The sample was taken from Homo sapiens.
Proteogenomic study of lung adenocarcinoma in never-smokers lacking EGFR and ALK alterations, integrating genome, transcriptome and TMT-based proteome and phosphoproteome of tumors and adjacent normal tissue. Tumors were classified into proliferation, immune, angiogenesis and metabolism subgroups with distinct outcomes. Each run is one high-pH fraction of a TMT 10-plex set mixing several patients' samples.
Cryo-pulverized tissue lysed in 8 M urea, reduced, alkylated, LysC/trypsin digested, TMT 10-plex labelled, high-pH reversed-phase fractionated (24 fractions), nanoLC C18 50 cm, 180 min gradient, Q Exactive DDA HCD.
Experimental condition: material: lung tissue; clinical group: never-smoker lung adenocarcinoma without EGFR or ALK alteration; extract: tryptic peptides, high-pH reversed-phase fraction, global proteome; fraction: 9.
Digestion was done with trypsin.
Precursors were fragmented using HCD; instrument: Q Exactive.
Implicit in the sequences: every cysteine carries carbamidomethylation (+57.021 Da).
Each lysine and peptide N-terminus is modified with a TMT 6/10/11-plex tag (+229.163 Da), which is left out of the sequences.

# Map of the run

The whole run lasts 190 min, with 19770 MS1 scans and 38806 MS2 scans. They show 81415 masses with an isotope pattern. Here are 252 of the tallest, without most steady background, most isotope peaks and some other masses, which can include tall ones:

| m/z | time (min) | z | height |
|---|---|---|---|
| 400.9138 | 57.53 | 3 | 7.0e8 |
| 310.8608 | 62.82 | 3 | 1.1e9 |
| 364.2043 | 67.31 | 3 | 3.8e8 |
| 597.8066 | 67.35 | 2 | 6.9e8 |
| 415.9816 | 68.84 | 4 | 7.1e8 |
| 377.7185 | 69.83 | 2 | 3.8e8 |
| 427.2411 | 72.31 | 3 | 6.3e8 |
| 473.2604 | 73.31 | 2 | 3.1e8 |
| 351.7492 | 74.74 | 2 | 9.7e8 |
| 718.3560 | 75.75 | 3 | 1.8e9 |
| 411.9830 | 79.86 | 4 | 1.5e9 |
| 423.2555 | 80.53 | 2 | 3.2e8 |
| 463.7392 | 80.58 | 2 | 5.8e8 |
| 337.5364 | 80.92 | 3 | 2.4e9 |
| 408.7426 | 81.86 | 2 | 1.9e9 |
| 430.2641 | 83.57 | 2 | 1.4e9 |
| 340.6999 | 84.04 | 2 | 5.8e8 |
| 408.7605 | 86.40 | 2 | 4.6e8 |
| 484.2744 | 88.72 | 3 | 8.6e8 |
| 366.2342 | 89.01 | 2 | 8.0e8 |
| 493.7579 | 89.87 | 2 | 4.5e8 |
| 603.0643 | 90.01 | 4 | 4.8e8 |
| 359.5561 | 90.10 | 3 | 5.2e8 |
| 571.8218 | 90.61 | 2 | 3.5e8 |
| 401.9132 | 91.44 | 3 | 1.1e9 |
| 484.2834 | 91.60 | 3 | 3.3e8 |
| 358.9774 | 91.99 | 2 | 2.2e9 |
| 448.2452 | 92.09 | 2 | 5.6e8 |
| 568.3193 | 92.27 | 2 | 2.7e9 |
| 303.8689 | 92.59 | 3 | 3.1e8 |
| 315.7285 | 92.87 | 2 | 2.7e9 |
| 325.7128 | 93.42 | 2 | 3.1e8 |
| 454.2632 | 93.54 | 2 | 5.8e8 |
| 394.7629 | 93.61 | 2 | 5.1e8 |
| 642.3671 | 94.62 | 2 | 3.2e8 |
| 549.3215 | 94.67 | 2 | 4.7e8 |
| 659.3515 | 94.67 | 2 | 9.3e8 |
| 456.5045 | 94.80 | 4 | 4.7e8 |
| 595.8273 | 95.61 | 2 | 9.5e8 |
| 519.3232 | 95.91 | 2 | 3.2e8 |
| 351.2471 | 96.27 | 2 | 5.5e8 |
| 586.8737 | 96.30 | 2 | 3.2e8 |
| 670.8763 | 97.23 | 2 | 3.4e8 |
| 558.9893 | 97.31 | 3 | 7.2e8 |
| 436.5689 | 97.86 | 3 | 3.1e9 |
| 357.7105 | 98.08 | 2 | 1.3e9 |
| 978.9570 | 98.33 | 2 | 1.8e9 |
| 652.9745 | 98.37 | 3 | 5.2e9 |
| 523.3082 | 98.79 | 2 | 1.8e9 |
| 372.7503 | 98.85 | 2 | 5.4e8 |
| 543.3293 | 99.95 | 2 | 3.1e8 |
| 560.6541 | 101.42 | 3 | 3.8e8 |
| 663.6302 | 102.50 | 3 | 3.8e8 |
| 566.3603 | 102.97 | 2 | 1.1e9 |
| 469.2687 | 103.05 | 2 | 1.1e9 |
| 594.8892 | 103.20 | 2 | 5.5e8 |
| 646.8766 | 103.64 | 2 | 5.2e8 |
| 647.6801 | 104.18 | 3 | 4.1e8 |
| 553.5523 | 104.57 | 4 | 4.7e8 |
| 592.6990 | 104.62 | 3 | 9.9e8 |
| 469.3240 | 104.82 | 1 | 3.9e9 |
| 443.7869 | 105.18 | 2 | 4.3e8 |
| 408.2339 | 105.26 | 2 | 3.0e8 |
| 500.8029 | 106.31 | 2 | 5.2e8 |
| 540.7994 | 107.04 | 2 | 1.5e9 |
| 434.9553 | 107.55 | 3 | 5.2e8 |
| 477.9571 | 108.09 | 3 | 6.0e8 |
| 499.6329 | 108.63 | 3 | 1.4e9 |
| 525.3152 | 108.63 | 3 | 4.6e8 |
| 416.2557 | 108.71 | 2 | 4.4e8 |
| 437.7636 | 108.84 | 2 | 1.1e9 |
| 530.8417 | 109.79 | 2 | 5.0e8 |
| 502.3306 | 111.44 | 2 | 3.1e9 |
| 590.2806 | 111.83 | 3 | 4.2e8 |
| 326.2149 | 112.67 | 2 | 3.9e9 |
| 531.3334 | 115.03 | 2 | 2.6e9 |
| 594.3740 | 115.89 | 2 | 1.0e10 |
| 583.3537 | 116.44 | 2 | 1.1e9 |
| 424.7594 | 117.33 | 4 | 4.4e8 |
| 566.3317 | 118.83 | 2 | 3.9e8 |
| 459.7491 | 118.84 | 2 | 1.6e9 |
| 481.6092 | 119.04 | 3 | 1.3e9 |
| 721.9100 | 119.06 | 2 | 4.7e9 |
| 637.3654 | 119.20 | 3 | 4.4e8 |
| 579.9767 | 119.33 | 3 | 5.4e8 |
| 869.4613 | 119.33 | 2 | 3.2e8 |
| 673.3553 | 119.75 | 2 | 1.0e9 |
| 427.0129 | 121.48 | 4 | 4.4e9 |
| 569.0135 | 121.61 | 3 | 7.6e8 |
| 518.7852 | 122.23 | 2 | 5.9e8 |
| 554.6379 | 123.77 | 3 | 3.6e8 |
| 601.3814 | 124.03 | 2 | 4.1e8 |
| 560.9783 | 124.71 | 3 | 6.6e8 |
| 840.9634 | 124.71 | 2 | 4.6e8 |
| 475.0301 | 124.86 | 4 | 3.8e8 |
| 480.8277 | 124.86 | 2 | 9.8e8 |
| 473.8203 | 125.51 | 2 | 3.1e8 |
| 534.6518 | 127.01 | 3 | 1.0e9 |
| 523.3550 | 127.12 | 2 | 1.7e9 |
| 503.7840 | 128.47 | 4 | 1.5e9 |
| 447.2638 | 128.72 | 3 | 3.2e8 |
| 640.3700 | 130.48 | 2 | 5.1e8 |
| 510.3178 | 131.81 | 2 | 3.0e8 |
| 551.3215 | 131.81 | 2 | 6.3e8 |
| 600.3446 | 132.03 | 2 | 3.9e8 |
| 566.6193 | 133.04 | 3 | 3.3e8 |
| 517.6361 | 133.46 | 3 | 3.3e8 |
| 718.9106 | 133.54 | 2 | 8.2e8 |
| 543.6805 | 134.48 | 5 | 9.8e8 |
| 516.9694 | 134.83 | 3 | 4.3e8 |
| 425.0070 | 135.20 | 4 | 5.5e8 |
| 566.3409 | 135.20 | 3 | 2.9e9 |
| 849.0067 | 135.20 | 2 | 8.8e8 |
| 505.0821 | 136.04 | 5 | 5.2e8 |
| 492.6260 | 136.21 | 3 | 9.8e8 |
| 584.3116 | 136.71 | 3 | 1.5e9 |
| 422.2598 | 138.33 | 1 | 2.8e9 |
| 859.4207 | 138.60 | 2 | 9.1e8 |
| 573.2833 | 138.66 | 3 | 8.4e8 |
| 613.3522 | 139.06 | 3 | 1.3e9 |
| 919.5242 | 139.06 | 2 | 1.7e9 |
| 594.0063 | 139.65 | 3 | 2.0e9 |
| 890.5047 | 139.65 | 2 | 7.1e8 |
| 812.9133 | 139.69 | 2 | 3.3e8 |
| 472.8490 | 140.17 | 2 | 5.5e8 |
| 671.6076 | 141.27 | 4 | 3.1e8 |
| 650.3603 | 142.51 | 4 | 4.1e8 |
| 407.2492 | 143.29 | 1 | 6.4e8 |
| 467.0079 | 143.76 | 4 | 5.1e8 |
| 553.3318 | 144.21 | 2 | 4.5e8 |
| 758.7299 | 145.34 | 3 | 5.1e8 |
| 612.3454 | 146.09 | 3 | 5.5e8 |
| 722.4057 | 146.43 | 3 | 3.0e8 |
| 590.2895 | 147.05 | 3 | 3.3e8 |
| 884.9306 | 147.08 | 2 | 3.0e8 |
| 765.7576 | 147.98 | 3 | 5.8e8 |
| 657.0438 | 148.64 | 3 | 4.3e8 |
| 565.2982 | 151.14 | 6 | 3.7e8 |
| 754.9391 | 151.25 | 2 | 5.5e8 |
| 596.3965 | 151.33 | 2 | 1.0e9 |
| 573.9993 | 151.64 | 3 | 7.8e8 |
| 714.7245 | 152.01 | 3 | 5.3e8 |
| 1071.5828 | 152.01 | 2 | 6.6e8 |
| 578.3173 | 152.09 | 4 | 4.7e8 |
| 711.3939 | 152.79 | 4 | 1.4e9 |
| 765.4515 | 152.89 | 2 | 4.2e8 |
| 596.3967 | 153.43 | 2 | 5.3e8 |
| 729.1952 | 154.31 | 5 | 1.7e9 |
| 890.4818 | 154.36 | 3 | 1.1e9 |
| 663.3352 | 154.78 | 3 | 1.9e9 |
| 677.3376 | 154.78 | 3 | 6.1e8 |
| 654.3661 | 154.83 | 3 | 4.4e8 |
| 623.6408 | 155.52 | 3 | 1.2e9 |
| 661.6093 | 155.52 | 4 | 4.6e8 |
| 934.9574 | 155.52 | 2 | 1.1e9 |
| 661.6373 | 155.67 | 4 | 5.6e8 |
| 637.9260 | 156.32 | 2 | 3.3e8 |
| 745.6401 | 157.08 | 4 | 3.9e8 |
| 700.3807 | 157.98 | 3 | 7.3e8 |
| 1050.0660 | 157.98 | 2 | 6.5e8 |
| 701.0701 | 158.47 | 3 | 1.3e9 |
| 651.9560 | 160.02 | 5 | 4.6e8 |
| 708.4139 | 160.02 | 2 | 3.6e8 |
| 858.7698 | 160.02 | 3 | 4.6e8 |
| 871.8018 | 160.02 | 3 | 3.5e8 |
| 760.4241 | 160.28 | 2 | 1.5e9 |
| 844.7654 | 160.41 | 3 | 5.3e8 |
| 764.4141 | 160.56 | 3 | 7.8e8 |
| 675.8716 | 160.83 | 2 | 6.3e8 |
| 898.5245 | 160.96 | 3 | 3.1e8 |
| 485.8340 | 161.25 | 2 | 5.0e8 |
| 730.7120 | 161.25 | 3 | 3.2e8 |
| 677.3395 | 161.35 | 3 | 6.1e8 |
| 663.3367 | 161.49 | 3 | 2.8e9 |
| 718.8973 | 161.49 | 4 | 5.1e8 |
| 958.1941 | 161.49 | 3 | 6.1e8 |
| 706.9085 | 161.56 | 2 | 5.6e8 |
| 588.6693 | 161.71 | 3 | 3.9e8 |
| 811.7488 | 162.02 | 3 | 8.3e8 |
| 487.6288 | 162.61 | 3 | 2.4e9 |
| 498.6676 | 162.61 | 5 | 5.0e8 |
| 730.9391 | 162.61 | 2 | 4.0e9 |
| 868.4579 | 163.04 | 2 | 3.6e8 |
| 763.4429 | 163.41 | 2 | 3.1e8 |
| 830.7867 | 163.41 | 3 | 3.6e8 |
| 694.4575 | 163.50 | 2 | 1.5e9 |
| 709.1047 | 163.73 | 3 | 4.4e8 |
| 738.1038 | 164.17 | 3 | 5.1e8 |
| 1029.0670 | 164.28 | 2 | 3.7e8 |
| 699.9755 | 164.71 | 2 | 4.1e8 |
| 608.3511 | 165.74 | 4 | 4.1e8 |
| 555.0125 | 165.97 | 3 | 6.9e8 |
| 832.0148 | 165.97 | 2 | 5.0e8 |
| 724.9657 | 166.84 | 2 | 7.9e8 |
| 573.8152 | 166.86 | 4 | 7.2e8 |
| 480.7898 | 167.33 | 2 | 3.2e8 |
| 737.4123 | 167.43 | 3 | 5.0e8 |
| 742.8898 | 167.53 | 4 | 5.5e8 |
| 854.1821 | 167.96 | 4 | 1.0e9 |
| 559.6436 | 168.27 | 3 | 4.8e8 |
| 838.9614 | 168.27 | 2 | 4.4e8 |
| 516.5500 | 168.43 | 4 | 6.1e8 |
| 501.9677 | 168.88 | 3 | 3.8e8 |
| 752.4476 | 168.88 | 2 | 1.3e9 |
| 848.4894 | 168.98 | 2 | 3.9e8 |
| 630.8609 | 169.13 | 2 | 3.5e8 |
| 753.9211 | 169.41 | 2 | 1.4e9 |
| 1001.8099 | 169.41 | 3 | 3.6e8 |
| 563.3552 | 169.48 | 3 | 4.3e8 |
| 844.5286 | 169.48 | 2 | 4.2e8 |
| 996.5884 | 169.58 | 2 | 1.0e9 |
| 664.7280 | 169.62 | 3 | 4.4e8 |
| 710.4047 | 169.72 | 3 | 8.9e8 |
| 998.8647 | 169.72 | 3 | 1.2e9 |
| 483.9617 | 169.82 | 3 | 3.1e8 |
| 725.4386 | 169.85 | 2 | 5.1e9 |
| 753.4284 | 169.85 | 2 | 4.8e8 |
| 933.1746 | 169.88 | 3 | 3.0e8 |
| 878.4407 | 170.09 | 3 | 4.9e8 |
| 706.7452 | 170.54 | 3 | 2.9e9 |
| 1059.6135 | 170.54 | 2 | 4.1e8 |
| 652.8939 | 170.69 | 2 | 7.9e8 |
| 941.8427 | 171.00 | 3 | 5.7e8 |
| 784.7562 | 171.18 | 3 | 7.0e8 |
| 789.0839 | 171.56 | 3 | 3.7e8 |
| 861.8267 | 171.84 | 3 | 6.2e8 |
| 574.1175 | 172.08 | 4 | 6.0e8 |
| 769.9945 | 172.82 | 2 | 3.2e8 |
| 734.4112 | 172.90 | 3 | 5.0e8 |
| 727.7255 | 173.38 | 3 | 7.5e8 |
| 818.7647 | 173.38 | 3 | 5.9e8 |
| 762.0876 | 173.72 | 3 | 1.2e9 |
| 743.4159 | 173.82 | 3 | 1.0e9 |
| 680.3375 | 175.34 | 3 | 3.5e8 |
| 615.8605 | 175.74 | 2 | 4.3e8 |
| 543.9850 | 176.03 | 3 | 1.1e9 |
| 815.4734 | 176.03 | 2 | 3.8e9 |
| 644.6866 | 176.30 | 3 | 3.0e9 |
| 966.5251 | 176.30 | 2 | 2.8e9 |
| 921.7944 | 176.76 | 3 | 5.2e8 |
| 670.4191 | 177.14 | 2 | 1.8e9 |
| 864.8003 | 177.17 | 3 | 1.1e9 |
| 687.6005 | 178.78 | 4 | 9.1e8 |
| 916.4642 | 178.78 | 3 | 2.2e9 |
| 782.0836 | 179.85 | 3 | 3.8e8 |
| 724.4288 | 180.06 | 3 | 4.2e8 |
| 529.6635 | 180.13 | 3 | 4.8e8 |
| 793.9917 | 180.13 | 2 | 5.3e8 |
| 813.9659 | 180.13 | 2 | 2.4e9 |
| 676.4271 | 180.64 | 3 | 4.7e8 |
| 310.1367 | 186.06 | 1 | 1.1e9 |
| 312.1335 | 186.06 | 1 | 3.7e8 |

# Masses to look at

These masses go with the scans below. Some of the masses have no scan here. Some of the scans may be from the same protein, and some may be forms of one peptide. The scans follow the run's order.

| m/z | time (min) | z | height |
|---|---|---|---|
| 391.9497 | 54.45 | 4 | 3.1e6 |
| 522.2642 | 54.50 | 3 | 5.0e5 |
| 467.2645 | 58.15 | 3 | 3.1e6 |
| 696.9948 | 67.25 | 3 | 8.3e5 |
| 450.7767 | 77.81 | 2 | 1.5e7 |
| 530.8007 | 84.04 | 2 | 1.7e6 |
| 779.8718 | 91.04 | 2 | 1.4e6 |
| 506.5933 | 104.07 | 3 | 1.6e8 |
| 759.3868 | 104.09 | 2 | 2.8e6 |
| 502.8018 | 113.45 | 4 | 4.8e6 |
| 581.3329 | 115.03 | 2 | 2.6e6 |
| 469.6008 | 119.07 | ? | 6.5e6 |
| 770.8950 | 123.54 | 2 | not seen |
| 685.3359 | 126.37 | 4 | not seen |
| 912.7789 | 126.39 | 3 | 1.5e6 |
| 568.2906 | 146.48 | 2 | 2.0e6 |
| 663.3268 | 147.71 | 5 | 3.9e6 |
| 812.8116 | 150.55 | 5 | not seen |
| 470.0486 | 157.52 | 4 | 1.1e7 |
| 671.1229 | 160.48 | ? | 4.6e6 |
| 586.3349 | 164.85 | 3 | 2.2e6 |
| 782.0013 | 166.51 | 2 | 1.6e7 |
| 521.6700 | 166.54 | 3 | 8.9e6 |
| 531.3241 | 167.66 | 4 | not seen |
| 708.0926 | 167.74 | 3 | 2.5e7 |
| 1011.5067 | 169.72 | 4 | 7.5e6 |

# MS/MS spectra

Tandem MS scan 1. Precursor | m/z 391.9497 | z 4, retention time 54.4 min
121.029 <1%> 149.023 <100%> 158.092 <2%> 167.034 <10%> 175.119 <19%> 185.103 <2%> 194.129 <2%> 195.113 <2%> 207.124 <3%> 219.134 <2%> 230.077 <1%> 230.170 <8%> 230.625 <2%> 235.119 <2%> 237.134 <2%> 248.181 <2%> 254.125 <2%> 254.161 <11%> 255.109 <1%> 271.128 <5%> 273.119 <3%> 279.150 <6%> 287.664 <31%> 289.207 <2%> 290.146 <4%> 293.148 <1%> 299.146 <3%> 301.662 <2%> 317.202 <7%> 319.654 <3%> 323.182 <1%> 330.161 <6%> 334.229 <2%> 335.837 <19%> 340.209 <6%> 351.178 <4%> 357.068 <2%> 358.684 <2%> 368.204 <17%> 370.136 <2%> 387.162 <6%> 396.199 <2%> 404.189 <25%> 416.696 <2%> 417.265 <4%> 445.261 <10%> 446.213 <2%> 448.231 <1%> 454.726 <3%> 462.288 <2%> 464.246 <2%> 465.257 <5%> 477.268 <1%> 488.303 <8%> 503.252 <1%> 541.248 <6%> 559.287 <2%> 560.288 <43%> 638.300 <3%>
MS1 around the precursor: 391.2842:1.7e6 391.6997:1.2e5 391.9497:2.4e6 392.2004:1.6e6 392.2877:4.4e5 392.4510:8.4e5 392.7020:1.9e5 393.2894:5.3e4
Fragment assignments:
175.119	y1
290.146	y2
404.189	y3
541.248	y4
271.128	y4++
638.300	y5
319.654	y5++
454.726	y7++
503.252	y8++
335.837	y8+++
317.202	b1
445.261	b2
560.288	b3
464.246	b6++
158.092	y1-NH3
273.119	y2-NH3
387.162	y3-NH3
446.213	y7-NH3++
289.207	a1
417.265	a2
368.204	internal-PRN
465.257	internal-PRNP
230.170	tag ion
Possible sequences:
* SQDPRNPHNDR	firm
From: Transketolase (TKT, P29401)

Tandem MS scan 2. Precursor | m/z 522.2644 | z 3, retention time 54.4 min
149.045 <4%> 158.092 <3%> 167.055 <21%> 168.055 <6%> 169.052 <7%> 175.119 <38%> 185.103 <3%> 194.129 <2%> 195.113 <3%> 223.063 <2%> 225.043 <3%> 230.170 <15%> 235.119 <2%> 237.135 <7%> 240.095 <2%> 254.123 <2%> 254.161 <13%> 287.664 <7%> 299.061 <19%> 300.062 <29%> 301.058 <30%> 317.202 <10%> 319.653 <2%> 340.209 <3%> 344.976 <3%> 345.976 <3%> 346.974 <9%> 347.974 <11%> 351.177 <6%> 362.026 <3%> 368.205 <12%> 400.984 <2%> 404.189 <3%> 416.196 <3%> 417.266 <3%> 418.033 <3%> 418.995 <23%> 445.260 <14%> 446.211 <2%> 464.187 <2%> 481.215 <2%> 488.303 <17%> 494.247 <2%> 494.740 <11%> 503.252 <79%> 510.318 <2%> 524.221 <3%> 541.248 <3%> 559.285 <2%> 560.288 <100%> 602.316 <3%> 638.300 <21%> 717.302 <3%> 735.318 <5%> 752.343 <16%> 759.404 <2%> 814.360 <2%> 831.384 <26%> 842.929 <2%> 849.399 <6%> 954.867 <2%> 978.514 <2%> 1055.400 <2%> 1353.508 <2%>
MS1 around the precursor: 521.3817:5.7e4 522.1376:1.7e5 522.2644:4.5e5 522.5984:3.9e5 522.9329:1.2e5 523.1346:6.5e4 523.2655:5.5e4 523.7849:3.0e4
Same neutral mass as scan 1, in a different charge state and at about the same time. Shared peaks include that scan's b2, b3, y1, y3, y4, y5, y5++ and y8++.
Fragment assignments:
175.119	y1
404.189	y3
541.248	y4
638.300	y5
319.653	y5++
752.343	y6
503.252	y8++
317.202	b1
445.260	b2
560.288	b3
158.092	y1-NH3
524.221	y4-NH3
735.318	y6-NH3
446.211	y7-NH3++
494.247	y8-H2O++
494.740	y8-NH3++
417.266	a2
235.119	internal-PH
254.161	internal-PR
368.205	internal-PRN
464.187	internal-PHND
602.316	internal-PRNPH
230.170	tag ion
Possible sequences:
* SQDPRNPHNDR	firm
From: Transketolase (TKT, P29401)

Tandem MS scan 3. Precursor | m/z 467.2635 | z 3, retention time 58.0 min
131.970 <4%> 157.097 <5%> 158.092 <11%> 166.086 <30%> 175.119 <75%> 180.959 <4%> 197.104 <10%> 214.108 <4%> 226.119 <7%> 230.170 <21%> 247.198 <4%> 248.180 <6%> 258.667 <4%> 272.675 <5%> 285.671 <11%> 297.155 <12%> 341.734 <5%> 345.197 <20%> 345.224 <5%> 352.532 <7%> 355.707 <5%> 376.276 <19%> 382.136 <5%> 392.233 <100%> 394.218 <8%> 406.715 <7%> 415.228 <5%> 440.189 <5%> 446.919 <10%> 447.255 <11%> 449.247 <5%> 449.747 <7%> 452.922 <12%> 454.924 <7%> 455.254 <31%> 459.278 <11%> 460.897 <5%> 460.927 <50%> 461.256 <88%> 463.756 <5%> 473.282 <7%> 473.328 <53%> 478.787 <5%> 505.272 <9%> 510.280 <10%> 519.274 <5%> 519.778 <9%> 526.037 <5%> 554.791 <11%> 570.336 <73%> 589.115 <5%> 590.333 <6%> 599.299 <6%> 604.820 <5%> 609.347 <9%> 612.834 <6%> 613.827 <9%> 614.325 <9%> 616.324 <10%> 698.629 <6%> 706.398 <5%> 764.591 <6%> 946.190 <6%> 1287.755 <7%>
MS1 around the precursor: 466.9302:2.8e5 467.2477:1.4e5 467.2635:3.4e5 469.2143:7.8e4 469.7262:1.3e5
Fragment assignments: no ion series assigned
Possible sequences: unassigned

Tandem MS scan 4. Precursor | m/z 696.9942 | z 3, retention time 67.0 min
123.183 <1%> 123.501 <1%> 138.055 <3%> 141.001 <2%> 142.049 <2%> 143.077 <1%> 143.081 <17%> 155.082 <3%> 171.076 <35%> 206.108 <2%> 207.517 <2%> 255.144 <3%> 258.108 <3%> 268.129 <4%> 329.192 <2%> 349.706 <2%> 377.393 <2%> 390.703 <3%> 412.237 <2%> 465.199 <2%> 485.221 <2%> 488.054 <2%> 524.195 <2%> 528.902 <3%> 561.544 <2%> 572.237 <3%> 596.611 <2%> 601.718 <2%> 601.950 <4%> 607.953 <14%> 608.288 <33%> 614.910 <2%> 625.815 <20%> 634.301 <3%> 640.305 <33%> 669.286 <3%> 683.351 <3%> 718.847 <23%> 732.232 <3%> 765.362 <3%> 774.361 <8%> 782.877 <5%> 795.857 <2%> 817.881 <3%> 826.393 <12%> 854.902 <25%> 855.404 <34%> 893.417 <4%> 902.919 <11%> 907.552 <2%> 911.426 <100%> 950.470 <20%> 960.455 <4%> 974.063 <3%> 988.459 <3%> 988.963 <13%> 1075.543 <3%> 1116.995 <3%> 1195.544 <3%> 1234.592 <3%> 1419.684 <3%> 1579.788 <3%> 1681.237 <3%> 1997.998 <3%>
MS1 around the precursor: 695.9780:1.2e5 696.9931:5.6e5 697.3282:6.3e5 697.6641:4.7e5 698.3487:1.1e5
Fragment assignments: no ion series assigned
Possible sequences: unassigned

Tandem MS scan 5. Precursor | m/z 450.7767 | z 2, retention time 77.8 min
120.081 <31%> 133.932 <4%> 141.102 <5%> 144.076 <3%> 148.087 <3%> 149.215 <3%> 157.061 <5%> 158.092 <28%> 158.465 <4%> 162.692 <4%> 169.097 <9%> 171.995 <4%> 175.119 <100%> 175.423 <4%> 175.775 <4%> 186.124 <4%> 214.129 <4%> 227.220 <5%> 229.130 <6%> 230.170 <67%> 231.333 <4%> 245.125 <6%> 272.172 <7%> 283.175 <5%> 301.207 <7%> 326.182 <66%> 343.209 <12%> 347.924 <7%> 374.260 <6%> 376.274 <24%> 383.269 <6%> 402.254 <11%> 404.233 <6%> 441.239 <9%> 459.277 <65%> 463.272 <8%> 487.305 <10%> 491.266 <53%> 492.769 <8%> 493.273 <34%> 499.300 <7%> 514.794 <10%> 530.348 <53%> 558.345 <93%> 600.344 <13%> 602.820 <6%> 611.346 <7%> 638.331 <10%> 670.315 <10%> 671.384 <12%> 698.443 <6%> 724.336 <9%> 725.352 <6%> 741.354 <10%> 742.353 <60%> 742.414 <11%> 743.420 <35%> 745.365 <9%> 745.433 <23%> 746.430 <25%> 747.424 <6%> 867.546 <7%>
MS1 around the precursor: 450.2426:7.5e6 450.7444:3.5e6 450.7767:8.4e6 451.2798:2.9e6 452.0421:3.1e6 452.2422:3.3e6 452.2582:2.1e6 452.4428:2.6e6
Fragment assignments:
175.119	y1
272.172	y2
343.209	y3
499.300	y5
600.344	y6
301.207	b1
402.254	b2
558.345	b4
158.092	y1-NH3
326.182	y3-NH3
374.260	a2
530.348	a4
230.170	tag ion
Possible sequences:
* ATVGAPR	fair
* ATGVAPR	speculative
The peaks leave doubt about the order of one residue pair.
From: 2-oxoglutarate and iron-dependent oxygenase domain-containing protein 2 (OGFOD2, Q6N063), if the peptide is right

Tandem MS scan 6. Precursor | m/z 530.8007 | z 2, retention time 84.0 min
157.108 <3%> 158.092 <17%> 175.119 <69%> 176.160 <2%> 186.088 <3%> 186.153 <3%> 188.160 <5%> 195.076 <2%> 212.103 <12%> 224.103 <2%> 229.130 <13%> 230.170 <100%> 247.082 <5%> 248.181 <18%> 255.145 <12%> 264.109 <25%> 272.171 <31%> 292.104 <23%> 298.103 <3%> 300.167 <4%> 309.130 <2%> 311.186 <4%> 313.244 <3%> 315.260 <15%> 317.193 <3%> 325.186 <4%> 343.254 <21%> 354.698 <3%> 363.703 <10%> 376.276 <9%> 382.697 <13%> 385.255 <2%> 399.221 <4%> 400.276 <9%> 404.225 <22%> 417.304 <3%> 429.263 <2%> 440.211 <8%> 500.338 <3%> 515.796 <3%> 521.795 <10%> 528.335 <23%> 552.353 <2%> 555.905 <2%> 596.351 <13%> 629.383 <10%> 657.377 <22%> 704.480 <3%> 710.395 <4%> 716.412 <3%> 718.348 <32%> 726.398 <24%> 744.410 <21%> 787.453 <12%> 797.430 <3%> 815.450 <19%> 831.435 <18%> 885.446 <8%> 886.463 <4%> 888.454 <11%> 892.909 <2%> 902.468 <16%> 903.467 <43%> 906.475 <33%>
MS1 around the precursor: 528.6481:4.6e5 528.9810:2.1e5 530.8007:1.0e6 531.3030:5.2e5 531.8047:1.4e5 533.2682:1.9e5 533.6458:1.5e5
Fragment assignments:
175.119	y1
317.193	y3
404.225	y4
718.348	y7
343.254	b1
400.276	b2
528.335	b3
657.377	b4
744.410	b5
815.450	b6
157.108	y1-H2O
158.092	y1-NH3
229.130	y2-NH3
300.167	y3-NH3
726.398	b5-H2O
797.430	b6-H2O
315.260	a1
500.338	a3
629.383	a4
716.412	a5
787.453	a6
521.795	p-H2O++
230.170	tag ion
Possible sequences:
* LGQESAAR	firm
From: 2-oxoglutarate and iron-dependent oxygenase domain-containing protein 2 (OGFOD2, Q6N063)

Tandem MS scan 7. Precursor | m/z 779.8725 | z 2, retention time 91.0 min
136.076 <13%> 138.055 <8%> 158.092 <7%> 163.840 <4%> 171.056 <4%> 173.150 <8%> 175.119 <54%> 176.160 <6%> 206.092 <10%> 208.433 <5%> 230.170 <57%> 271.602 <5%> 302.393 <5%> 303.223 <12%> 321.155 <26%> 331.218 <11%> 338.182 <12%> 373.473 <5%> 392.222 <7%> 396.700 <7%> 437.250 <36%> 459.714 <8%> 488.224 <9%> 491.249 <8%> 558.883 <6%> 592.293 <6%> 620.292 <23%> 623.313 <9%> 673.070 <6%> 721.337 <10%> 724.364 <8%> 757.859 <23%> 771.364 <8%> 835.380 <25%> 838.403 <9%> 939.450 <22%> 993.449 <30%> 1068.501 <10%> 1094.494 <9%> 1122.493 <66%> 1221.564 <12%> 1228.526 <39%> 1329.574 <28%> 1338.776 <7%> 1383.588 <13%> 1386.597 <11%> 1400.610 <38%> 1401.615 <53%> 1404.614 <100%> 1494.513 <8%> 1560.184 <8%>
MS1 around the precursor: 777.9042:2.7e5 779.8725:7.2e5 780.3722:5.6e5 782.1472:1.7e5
Fragment assignments:
175.119	y1
338.182	y2
437.250	y3
623.313	y5
724.364	y6
838.403	y7
939.450	y8
1068.501	y9
1228.526	y10
331.218	b1
491.249	b2
620.292	b3
721.337	b4
835.380	b5
993.449	b7
1122.493	b8
1221.564	b9
158.092	y1-NH3
321.155	y2-NH3
303.223	a1
592.293	a3
1094.494	a8
771.364	p-NH3++
136.076	Imm-Y
230.170	tag ion
Possible sequences:
* TCETNTGEVYR	firm
From: Small nuclear ribonucleoprotein Sm D3 (SNRPD3, P62318)

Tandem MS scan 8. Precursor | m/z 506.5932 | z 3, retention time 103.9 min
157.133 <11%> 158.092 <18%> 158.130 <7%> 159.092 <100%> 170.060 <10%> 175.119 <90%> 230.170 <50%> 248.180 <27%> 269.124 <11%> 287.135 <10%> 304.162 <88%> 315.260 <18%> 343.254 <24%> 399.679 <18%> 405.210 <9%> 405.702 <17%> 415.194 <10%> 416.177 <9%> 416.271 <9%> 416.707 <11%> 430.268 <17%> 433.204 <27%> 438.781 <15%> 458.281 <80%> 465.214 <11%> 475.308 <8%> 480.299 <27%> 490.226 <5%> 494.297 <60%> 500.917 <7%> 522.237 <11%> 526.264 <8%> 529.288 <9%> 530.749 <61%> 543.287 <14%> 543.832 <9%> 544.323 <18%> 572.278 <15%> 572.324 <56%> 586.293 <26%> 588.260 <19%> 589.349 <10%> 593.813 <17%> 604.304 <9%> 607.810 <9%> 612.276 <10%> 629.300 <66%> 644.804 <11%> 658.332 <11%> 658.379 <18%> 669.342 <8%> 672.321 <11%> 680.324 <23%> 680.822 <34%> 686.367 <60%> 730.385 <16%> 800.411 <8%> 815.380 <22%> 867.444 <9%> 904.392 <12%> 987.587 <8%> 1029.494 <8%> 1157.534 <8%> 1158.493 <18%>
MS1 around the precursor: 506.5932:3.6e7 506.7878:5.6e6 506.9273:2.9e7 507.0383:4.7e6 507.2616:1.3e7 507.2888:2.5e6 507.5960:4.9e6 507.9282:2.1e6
Fragment assignments:
175.119	y1
304.162	y2
433.204	y3
416.707	y6++
530.749	y8++
588.260	y9++
343.254	b1
458.281	b2
572.324	b3
686.367	b4
543.287	b7++
607.810	b8++
158.092	y1-NH3
287.135	y2-NH3
415.194	y3-H2O
416.177	y3-NH3
572.278	y4-NH3
629.300	y5-NH3
815.380	y6-NH3
465.214	y7-NH3++
522.237	y8-NH3++
1158.493	y9-NH3
669.342	b4-NH3
315.260	a1
500.917	p-NH3+++
159.092	Imm-W
230.170	tag ion
Possible sequences:
* LDNNWGREER	firm
From: Galectin-3 (LGALS3, P17931)

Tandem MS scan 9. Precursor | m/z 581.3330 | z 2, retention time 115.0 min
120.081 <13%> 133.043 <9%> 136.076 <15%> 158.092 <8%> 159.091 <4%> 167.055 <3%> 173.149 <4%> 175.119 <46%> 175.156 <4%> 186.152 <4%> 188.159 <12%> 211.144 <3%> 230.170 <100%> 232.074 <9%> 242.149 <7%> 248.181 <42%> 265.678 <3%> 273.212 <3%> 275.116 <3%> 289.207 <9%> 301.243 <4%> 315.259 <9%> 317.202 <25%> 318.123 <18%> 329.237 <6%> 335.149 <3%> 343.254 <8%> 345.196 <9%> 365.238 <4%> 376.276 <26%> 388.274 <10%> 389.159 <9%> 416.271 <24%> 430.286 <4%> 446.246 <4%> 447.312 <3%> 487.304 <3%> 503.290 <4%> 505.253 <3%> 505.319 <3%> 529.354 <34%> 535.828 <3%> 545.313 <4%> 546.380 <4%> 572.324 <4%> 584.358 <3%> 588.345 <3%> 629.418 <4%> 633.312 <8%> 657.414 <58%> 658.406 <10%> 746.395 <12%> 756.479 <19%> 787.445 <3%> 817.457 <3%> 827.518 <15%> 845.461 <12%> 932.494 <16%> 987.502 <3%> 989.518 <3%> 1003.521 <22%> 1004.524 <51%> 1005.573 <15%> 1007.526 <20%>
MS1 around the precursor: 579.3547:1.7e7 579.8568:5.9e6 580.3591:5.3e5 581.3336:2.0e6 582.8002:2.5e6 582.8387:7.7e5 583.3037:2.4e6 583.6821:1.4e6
Fragment assignments:
175.119	y1
335.149	y2
505.253	y4
633.312	y5
746.395	y6
845.461	y7
317.202	b1
416.271	b2
529.354	b3
657.414	b4
756.479	b5
827.518	b6
158.092	y1-NH3
318.123	y2-NH3
389.159	y3-NH3
289.207	a1
388.274	a2
629.418	a4
572.324	p-H2O++
133.043	Imm-C(cam)
230.170	tag ion
Possible sequences:
* SVLQVACR	firm
From: Serine/threonine-protein kinase VRK3 (VRK3, Q8IV63)

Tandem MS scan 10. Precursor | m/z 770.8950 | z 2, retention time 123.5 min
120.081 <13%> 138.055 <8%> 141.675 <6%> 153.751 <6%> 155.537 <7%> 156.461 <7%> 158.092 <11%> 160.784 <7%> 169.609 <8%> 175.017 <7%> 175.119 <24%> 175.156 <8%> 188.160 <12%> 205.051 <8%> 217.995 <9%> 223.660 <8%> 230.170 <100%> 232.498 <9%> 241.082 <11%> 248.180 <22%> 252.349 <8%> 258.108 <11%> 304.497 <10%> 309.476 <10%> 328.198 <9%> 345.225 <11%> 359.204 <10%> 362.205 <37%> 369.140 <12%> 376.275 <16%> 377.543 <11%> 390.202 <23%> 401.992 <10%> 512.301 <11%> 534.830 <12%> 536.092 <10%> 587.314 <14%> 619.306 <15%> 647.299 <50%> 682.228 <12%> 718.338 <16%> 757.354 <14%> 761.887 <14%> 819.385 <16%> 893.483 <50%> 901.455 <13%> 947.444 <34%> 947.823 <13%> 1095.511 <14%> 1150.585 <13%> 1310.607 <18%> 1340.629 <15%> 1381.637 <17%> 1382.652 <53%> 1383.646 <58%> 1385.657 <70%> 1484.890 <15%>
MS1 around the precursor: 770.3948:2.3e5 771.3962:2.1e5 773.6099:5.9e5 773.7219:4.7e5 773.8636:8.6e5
Fragment assignments:
175.119	y1
345.225	y3
893.483	y9
1150.585	y11
390.202	b1
647.299	b3
718.338	b4
819.385	b5
947.444	b7
158.092	y1-NH3
328.198	y3-NH3
362.205	a1
619.306	a3
120.081	Imm-F
230.170	tag ion
Possible sequences:
* CQEATAGFTIGR as its M+1 isotope	firm
From: Mediator of RNA polymerase II transcription subunit 12 (MED12, Q93074)

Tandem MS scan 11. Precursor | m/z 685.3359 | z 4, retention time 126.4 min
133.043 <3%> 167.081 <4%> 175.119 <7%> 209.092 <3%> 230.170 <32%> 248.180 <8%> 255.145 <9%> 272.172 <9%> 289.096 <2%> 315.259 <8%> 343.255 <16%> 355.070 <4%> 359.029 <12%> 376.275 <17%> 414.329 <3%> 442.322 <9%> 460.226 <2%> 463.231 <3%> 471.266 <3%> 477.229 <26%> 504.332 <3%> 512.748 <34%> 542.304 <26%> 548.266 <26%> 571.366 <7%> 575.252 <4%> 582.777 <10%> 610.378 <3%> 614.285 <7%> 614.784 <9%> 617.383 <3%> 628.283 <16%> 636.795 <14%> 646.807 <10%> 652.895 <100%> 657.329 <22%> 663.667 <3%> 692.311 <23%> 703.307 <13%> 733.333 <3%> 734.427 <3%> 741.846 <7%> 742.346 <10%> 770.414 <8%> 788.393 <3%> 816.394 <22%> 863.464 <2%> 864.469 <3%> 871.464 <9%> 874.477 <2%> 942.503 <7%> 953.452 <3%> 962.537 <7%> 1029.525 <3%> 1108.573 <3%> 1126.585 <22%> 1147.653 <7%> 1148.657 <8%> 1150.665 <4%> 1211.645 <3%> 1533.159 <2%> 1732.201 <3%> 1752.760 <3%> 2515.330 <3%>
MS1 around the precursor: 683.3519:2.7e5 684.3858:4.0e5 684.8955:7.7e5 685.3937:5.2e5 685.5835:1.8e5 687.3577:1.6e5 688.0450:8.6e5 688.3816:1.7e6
Fragment assignments:
175.119	y1
272.172	y2
471.266	y4
542.304	y5
657.329	y6
770.414	y7
871.464	y8
942.503	y9
1029.525	y10
1126.585	y11
460.226	b2
575.252	b3
703.307	b5
816.394	b6
953.452	b7
477.229	b7++
512.748	b8++
548.266	b9++
628.283	b10++
692.311	b11++
741.846	b12++
255.145	y2-NH3
1108.573	y11-H2O
733.333	b12-NH3++
788.393	a6
289.096	internal-CQ
133.043	Imm-C(cam)
230.170	tag ion
742.346	b12++ isotope
Possible sequences:
* DDDGALHAACQVQPSATLDAAQPR as its M+2 isotope	firm
From: Extracellular superoxide dismutase [Cu-Zn] (SOD3, P08294)

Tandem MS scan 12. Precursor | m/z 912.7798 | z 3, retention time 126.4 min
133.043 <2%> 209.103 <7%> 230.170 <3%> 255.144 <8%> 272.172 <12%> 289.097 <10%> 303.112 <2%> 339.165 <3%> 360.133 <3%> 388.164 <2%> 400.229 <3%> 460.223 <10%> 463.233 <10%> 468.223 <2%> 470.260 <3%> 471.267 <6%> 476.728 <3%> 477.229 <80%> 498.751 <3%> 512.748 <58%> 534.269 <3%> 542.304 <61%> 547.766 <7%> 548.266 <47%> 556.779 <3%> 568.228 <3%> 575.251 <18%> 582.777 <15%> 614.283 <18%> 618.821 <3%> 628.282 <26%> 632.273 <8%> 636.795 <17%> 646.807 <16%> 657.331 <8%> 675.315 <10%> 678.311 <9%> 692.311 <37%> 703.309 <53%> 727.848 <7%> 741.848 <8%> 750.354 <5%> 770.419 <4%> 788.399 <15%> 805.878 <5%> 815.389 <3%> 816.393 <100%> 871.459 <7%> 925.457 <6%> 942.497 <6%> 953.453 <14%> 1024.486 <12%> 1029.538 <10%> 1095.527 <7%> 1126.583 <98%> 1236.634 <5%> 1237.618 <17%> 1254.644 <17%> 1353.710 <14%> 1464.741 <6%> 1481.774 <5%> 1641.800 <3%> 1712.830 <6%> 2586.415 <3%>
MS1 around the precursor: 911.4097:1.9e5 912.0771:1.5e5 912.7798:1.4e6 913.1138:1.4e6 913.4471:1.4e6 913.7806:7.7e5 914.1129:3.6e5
Fragment assignments:
272.172	y2
400.229	y3
471.267	y4
542.304	y5
657.331	y6
770.419	y7
871.459	y8
942.497	y9
1029.538	y10
1126.583	y11
1254.644	y12
1353.710	y13
1481.774	y14
1641.800	y15
1712.830	y16
460.223	b2
575.251	b3
632.273	b4
703.309	b5
816.393	b6
953.453	b7
477.229	b7++
1024.486	b8
512.748	b8++
1095.527	b9
548.266	b9++
628.282	b10++
692.311	b11++
741.848	b12++
805.878	b13++
255.144	y2-NH3
1236.634	y12-H2O
1237.618	y12-NH3
618.821	y12-H2O++
1464.741	y14-NH3
468.223	b7-H2O++
675.315	a5
788.399	a6
925.457	a7
209.103	internal-HA
289.097	internal-CQ
303.112	internal-AAC
360.133	internal-ACQ
388.164	internal-CQV
470.260	internal-PSATL
133.043	Imm-C(cam)
230.170	tag ion
Possible sequences:
* DDDGALHAACQVQPSATLDAAQPR	firm
From: Extracellular superoxide dismutase [Cu-Zn] (SOD3, P08294)

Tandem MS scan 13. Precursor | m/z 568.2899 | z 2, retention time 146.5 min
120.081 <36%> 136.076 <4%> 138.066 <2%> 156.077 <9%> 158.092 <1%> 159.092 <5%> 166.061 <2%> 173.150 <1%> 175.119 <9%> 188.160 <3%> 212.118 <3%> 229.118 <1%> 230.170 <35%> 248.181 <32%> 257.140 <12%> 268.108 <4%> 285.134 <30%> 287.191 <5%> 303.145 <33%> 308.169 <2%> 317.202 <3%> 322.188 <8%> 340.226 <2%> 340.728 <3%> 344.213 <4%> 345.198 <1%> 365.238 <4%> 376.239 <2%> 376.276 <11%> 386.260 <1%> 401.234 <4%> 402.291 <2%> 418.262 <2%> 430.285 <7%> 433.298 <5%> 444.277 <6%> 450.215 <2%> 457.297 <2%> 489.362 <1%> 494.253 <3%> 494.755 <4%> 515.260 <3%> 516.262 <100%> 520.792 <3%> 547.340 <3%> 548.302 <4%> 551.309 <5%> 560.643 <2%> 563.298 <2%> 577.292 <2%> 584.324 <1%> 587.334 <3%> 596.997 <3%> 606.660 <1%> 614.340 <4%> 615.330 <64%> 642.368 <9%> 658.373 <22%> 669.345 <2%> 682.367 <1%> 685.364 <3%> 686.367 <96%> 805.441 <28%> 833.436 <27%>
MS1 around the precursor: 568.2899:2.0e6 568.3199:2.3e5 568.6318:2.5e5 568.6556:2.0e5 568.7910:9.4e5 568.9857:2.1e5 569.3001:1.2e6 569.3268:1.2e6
Fragment assignments:
303.145	y2
450.215	y3
287.191	b1
401.234	b2
516.262	b3
615.330	b4
686.367	b5
833.436	b6
285.134	y2-H2O
669.345	b5-NH3
587.334	a4
658.373	a5
805.441	a6
120.081	Imm-F
230.170	tag ion
Possible sequences:
* GNDVAFHF	firm
From: Galectin-3 (LGALS3, P17931)

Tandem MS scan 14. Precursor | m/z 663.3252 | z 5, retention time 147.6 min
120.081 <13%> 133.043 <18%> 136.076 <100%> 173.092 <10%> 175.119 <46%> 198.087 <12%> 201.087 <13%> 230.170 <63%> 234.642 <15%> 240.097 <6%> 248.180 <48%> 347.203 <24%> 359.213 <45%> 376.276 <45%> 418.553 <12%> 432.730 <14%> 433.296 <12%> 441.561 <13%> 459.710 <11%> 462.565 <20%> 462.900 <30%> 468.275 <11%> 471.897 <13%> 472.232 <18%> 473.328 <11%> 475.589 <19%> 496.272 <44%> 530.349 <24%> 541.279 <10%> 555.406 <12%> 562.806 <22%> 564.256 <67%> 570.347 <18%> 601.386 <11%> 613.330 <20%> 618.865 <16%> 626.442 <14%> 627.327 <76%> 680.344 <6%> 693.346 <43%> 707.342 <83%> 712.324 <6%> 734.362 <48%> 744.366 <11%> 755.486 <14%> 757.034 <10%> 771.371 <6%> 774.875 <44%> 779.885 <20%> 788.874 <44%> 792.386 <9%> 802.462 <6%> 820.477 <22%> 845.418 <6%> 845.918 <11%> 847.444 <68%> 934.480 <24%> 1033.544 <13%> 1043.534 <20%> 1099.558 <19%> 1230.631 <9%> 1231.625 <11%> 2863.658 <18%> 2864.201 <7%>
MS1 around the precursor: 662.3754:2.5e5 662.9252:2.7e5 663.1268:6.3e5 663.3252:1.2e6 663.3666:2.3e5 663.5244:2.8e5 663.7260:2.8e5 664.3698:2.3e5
Fragment assignments:
175.119	y1
347.203	y3
564.256	y5
734.362	y7
847.444	y8
934.480	y9
1033.544	y10
359.213	b1
496.272	b2
432.730	b5++
562.806	b7++
627.327	b8++
418.553	b8+++
707.342	b9++
471.897	b9+++
788.874	b10++
845.418	b11++
1230.631	y12-CH4SO
468.275	a2
173.092	internal-AT
201.087	internal-AE
120.081	Imm-F
133.043	Imm-C(cam)
136.076	Imm-Y
230.170	tag ion
472.232	b9+++ isotope
845.918	b11++ isotope
1231.625	y12-CH4SO isotope
Possible sequences:
* EHPDRFIECYIAEQNM[+15.9949]VSIAVGCATR as its M+1 isotope	good
From: Transketolase (TKT, P29401)

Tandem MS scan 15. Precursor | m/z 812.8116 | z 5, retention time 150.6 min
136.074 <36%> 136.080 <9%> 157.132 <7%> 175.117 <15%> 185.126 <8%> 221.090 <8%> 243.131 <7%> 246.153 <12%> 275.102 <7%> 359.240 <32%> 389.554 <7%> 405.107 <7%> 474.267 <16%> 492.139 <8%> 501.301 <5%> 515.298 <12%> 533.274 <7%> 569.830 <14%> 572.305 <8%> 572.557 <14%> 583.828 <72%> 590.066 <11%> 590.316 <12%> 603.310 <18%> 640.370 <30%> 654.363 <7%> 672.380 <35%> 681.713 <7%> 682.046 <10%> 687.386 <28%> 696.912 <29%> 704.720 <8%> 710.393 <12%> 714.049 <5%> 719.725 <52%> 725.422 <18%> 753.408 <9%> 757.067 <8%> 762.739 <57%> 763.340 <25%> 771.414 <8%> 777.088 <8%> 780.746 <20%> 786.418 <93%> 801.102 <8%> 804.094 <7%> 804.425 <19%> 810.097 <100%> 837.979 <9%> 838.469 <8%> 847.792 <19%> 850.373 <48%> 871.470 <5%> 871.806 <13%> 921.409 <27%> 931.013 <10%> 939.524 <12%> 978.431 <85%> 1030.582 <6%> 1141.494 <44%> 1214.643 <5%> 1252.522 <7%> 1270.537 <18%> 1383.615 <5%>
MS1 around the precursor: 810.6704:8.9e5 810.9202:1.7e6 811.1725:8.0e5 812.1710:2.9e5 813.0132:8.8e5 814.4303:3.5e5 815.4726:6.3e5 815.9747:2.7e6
Fragment assignments:
175.117	y1
246.153	y2
359.240	y3
474.267	y4
603.310	y5
763.340	y6
850.373	y7
921.409	y8
978.431	y9
1141.494	y10
1270.537	y11
1383.615	y12
533.274	b3
515.298	b8++
583.828	b9++
389.554	b9+++
640.370	b10++
696.912	b11++
725.422	b12++
837.979	b15++
931.013	b17++
1252.522	y11-H2O
771.414	b5-NH3
405.107	internal-CED
492.139	internal-SCED
136.074	Imm-Y
Possible sequences:
* STDRVLGAHILGPGAGEM[+15.9949]VNEAALALEYGASCEDIAR as its M+1 isotope	good
From: Dihydrolipoyl dehydrogenase, mitochondrial (DLD, P09622)

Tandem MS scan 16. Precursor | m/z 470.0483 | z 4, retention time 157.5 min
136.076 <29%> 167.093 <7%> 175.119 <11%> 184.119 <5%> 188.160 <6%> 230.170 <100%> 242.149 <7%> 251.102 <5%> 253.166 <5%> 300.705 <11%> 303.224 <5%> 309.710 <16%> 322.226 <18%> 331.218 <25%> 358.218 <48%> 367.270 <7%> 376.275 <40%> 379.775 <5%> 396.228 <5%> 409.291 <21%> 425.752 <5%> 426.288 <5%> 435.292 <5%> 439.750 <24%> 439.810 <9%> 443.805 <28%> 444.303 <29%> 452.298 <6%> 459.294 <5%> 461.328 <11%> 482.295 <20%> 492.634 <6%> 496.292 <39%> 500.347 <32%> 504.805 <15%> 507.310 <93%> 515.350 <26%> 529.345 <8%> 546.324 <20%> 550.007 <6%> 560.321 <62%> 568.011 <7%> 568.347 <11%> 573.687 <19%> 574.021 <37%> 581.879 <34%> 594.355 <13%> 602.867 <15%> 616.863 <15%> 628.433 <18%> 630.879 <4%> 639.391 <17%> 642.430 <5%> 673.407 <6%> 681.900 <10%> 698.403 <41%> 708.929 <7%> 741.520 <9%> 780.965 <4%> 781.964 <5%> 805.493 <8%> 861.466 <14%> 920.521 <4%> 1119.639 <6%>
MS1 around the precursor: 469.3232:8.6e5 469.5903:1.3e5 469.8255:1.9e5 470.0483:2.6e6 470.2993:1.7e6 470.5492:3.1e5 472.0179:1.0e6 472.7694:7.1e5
Fragment assignments:
376.275	y1
379.775	y4++
443.805	y5++
500.347	y6++
581.879	y7++
639.391	y8++
331.218	b1
444.303	b2
300.705	b3++
358.218	b4++
439.750	b5++
496.292	b6++
1119.639	b7
560.321	b7++
616.863	b8++
673.407	b9++
515.350	y2-NH3
628.433	y3-NH3
741.520	y4-NH3
435.292	y5-NH3++
630.879	y8-NH3++
708.929	y9-NH3++
426.288	b2-H2O
698.403	b4-NH3
861.466	b5-NH3
303.224	a1
242.149	internal-LQ
136.076	Imm-Y
230.170	tag ion
Possible sequences:
* TLRDYLQLLRK	firm
From: SLC35A4 upstream open reading frame protein (SLC35A4, L0R6Q1)

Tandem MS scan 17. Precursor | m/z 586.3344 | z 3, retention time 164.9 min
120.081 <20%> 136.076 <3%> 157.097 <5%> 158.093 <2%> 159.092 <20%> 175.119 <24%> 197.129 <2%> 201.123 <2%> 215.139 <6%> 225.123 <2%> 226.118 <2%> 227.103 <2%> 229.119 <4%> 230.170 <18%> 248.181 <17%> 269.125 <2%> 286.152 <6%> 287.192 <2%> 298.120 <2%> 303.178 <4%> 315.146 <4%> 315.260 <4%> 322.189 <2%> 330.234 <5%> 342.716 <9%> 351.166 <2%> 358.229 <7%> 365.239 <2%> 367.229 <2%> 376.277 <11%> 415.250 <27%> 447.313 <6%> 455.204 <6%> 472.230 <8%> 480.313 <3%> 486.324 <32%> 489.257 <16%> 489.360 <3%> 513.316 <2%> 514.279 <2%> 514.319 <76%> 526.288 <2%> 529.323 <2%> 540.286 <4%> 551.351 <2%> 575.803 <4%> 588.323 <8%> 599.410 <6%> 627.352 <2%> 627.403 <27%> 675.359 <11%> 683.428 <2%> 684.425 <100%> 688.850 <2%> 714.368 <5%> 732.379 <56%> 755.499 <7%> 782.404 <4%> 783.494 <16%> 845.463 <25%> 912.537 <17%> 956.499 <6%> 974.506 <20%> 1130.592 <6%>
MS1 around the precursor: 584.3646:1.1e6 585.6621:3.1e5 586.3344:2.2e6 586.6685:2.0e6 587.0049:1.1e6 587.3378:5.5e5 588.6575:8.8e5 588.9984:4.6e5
Fragment assignments:
175.119	y1
303.178	y2
489.257	y3
588.323	y4
675.359	y5
732.379	y6
845.463	y7
974.506	y8
1130.592	y10
287.192	b1
358.229	b2
415.250	b3
514.319	b4
627.403	b5
684.425	b6
783.494	b7
912.537	b8
158.093	y1-NH3
286.152	y2-NH3
472.230	y3-NH3
714.368	y6-H2O
956.499	y8-H2O
330.234	a2
486.324	a4
599.410	a5
755.499	a7
157.097	internal-GV
201.123	internal-VE-CO
229.119	internal-VE
315.146	internal-WQ
159.092	Imm-W
230.170	tag ion
Possible sequences:
* GAGVIGVELGSVWQR	firm
From: Dihydrolipoyl dehydrogenase, mitochondrial (DLD, P09622)

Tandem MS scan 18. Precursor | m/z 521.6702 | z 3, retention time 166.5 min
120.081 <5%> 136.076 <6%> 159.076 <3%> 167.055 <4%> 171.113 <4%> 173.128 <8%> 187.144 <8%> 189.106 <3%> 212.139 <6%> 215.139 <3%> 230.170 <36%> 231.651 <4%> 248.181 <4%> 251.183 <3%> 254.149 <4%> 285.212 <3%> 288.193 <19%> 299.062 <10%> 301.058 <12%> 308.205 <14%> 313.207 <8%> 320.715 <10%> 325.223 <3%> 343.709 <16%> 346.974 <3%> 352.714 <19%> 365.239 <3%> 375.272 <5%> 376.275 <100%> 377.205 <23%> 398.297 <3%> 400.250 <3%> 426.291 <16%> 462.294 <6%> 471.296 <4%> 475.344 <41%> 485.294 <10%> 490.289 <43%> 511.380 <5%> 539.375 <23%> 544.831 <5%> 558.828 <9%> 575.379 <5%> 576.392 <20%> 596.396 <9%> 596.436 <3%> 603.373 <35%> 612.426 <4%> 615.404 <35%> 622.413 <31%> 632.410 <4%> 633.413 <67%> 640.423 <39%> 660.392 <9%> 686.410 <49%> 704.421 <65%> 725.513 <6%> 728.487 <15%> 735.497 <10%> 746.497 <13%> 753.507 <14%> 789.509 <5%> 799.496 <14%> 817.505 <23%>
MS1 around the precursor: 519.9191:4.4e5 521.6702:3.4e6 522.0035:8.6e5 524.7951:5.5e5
Fragment assignments:
376.275	y1
475.344	y2
576.392	y3
633.413	y4
746.497	y5
377.205	b1
490.289	b2
603.373	b3
704.421	b4
817.505	b5
615.404	y4-H2O
308.205	y4-H2O++
728.487	y5-H2O
365.239	y5-NH3++
426.291	b2-CH4SO
539.375	b3-CH4SO
640.423	b4-CH4SO
686.410	b4-H2O
753.507	b5-CH4SO
799.496	b5-H2O
462.294	a2
575.379	a3
789.509	a5
159.076	internal-GT
171.113	internal-LG
187.144	internal-IT-CO
215.139	internal-IT
230.170	tag ion
Possible sequences:
* M[+15.9949]LITILGTVK	firm
From: Galectin-3 (LGALS3, P17931)

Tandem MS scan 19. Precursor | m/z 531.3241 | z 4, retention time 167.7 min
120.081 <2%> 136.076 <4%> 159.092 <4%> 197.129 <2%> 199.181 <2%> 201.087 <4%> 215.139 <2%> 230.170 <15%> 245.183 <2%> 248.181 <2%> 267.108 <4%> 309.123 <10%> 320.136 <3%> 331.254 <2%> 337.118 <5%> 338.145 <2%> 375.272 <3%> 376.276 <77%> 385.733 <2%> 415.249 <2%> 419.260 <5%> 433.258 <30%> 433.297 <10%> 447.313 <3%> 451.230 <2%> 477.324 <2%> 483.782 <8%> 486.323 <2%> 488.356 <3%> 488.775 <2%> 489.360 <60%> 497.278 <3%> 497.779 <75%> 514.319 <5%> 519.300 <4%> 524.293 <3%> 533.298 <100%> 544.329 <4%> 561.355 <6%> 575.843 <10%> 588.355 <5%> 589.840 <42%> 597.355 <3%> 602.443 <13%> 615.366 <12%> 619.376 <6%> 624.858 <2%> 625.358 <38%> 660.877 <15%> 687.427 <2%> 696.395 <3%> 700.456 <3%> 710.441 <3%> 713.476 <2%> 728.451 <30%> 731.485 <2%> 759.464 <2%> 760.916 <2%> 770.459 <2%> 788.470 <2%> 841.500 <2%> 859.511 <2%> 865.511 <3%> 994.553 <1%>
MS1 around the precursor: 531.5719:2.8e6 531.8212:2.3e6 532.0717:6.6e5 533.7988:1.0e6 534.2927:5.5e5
Fragment assignments:
376.276	y1
489.360	y2
245.183	y2++
602.443	y3
731.485	y4
415.249	b3
514.319	b4
615.366	b5
728.451	b6
865.511	b7
433.258	b7++
994.553	b8
497.779	b8++
533.298	b9++
589.840	b10++
625.358	b11++
660.877	b12++
696.395	b13++
760.916	b14++
713.476	y4-H2O
597.355	b5-H2O
710.441	b6-H2O
488.775	b8-H2O++
524.293	b9-H2O++
486.323	a4
700.456	a6
197.129	internal-TL-H2O
201.087	internal-EA
215.139	internal-TL
267.108	internal-HE
320.136	internal-HEA-H2O
338.145	internal-HEA
451.230	internal-LHEA
230.170	tag ion
Possible sequences:
* GAGVTLHEALAAAELLK	good
From: Transketolase (TKT, P29401)

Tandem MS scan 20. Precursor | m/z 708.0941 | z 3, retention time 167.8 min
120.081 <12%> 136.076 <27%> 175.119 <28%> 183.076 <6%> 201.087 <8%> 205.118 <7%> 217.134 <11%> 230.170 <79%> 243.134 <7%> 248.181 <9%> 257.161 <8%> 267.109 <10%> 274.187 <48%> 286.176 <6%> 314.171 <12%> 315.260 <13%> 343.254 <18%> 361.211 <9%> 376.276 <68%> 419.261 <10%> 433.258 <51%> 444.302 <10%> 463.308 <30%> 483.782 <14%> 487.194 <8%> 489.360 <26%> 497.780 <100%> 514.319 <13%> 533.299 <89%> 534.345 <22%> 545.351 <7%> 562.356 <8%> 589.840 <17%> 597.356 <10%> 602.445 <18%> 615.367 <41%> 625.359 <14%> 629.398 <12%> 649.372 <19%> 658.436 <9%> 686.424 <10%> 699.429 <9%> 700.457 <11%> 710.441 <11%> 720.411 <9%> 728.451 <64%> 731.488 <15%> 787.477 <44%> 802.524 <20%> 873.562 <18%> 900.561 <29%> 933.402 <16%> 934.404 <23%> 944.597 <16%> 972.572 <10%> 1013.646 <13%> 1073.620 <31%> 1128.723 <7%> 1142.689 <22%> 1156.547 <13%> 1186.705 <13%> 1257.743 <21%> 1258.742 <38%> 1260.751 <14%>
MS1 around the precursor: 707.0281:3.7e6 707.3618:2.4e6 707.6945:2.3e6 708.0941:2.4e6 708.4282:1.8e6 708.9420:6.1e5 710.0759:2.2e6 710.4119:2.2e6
Same neutral mass as scan 19, in a different charge state and at about the same time. The peaks in common include scan 19's b8++, b9++, b10++, b11++, y1, y2, y3 and y4.
Fragment assignments:
376.276	y1
489.360	y2
602.445	y3
731.488	y4
802.524	y5
873.562	y6
944.597	y7
1128.723	y9
514.319	b4
615.367	b5
728.451	b6
433.258	b7++
497.780	b8++
533.299	b9++
589.840	b10++
625.359	b11++
597.356	b5-H2O
710.441	b6-H2O
700.457	a6
183.076	internal-EA-H2O
201.087	internal-EA
243.134	internal-EL
267.109	internal-HE
314.171	internal-EAL
230.170	tag ion
Possible sequences:
* GAGVTLHEALAAAELLK	firm
From: Transketolase (TKT, P29401)

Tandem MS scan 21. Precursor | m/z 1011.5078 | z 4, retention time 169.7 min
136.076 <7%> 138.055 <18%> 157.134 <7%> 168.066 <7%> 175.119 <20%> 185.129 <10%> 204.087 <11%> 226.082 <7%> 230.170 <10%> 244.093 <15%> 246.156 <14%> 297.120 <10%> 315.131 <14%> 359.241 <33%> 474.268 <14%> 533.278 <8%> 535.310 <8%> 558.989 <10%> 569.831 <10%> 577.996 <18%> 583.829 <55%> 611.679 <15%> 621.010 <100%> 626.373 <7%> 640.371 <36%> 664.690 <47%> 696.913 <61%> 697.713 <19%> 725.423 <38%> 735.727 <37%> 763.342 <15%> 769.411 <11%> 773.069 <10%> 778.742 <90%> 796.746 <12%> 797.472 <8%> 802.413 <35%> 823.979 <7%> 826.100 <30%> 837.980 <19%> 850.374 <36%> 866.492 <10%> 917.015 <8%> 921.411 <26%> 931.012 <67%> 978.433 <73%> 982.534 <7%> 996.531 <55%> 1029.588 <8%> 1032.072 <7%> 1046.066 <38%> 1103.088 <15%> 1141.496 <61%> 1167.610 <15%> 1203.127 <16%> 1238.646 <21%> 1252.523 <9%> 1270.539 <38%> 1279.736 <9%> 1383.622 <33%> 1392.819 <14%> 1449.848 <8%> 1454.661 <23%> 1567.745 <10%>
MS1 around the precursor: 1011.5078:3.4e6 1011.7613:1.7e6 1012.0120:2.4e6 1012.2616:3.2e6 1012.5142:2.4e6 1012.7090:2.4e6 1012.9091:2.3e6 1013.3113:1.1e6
Fragment assignments:
175.119	y1
246.156	y2
359.241	y3
474.268	y4
763.342	y6
850.374	y7
921.411	y8
978.433	y9
1141.496	y10
1270.539	y11
1383.622	y12
1454.661	y13
1567.745	y14
533.278	b3
1029.588	b8
583.829	b9++
1279.736	b10
640.371	b10++
1392.819	b11
696.913	b11++
1449.848	b12
725.423	b12++
535.310	b14+++
837.980	b15++
558.989	b15+++
866.492	b16++
577.996	b16+++
931.012	b17++
621.010	b17+++
996.531	b18++
664.690	b18+++
1046.066	b19++
697.713	b19+++
1103.088	b20++
735.727	b20+++
1167.610	b21++
778.742	b21+++
1203.127	b22++
802.413	b22+++
1238.646	b23++
826.100	b23+++
1252.523	y11-H2O
157.134	internal-AL-CO
185.129	internal-AL
226.082	internal-NE-H2O
244.093	internal-NE
297.120	internal-NEA-H2O
315.131	internal-NEA
136.076	Imm-Y
230.170	tag ion
Possible sequences:
* STDRVLGAHILGPGAGEMVNEAALALEYGASCEDIAR	firm
From: Dihydrolipoyl dehydrogenase, mitochondrial (DLD, P09622)

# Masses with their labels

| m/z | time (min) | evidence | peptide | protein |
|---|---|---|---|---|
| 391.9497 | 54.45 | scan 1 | SQDPRNPHNDR | TKT |
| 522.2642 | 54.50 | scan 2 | SQDPRNPHNDR | TKT |
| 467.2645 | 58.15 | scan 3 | unknown | - |
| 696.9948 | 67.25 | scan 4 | unknown | - |
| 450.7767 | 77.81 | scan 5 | ATVGAPR (uncertain) | OGFOD2, if the peptide is right |
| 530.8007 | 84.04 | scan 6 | LGQESAAR | OGFOD2 |
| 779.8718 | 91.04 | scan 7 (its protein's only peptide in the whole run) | TCETNTGEVYR | SNRPD3 (rests on one peptide) |
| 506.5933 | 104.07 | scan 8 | LDNNWGREER | LGALS3 |
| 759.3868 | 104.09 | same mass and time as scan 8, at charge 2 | LDNNWGREER | LGALS3 |
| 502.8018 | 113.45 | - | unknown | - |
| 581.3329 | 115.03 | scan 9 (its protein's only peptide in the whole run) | SVLQVACR | VRK3 (rests on one peptide) |
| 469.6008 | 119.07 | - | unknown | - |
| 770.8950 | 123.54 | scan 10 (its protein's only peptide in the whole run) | CQEATAGFTIGR as its M+1 isotope | MED12 (rests on one peptide) |
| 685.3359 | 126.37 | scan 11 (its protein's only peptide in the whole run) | DDDGALHAACQVQPSATLDAAQPR as its M+2 isotope | SOD3 (rests on one peptide) |
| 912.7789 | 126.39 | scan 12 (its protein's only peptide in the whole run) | DDDGALHAACQVQPSATLDAAQPR | SOD3 (rests on one peptide) |
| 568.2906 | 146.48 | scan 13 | GNDVAFHF | LGALS3 |
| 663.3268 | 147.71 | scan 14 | EHPDRFIECYIAEQNM[+15.9949]VSIAVGCATR as its M+1 isotope | TKT |
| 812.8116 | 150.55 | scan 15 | STDRVLGAHILGPGAGEM[+15.9949]VNEAALALEYGASCEDIAR as its M+1 isotope | DLD |
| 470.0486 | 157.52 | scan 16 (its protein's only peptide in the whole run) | TLRDYLQLLRK | SLC35A4 (rests on one peptide) |
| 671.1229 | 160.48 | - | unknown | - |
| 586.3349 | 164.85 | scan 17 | GAGVIGVELGSVWQR | DLD |
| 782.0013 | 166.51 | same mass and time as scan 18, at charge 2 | M[+15.9949]LITILGTVK | LGALS3 |
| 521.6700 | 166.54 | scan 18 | M[+15.9949]LITILGTVK | LGALS3 |
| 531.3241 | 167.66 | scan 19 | GAGVTLHEALAAAELLK | TKT |
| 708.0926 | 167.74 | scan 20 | GAGVTLHEALAAAELLK | TKT |
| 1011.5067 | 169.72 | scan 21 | STDRVLGAHILGPGAGEMVNEAALALEYGASCEDIAR | DLD |

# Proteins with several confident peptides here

- Scans 1, 2, 14, 19 and 20: 3 peptides of Transketolase (TKT, P29401). These scans cover residues 60-70, 354-379 and 507-523 of its 623 residues.
- Scans 8, 13 and 18: 3 peptides of Galectin-3 (LGALS3, P17931). These scans cover residues 130-139, 152-159 and 177-186 of its 250 residues.
- Scans 15, 17 and 21: 2 peptides of Dihydrolipoyl dehydrogenase, mitochondrial (DLD, P09622). These scans cover residues 220-234 and 446-482 of its 509 residues.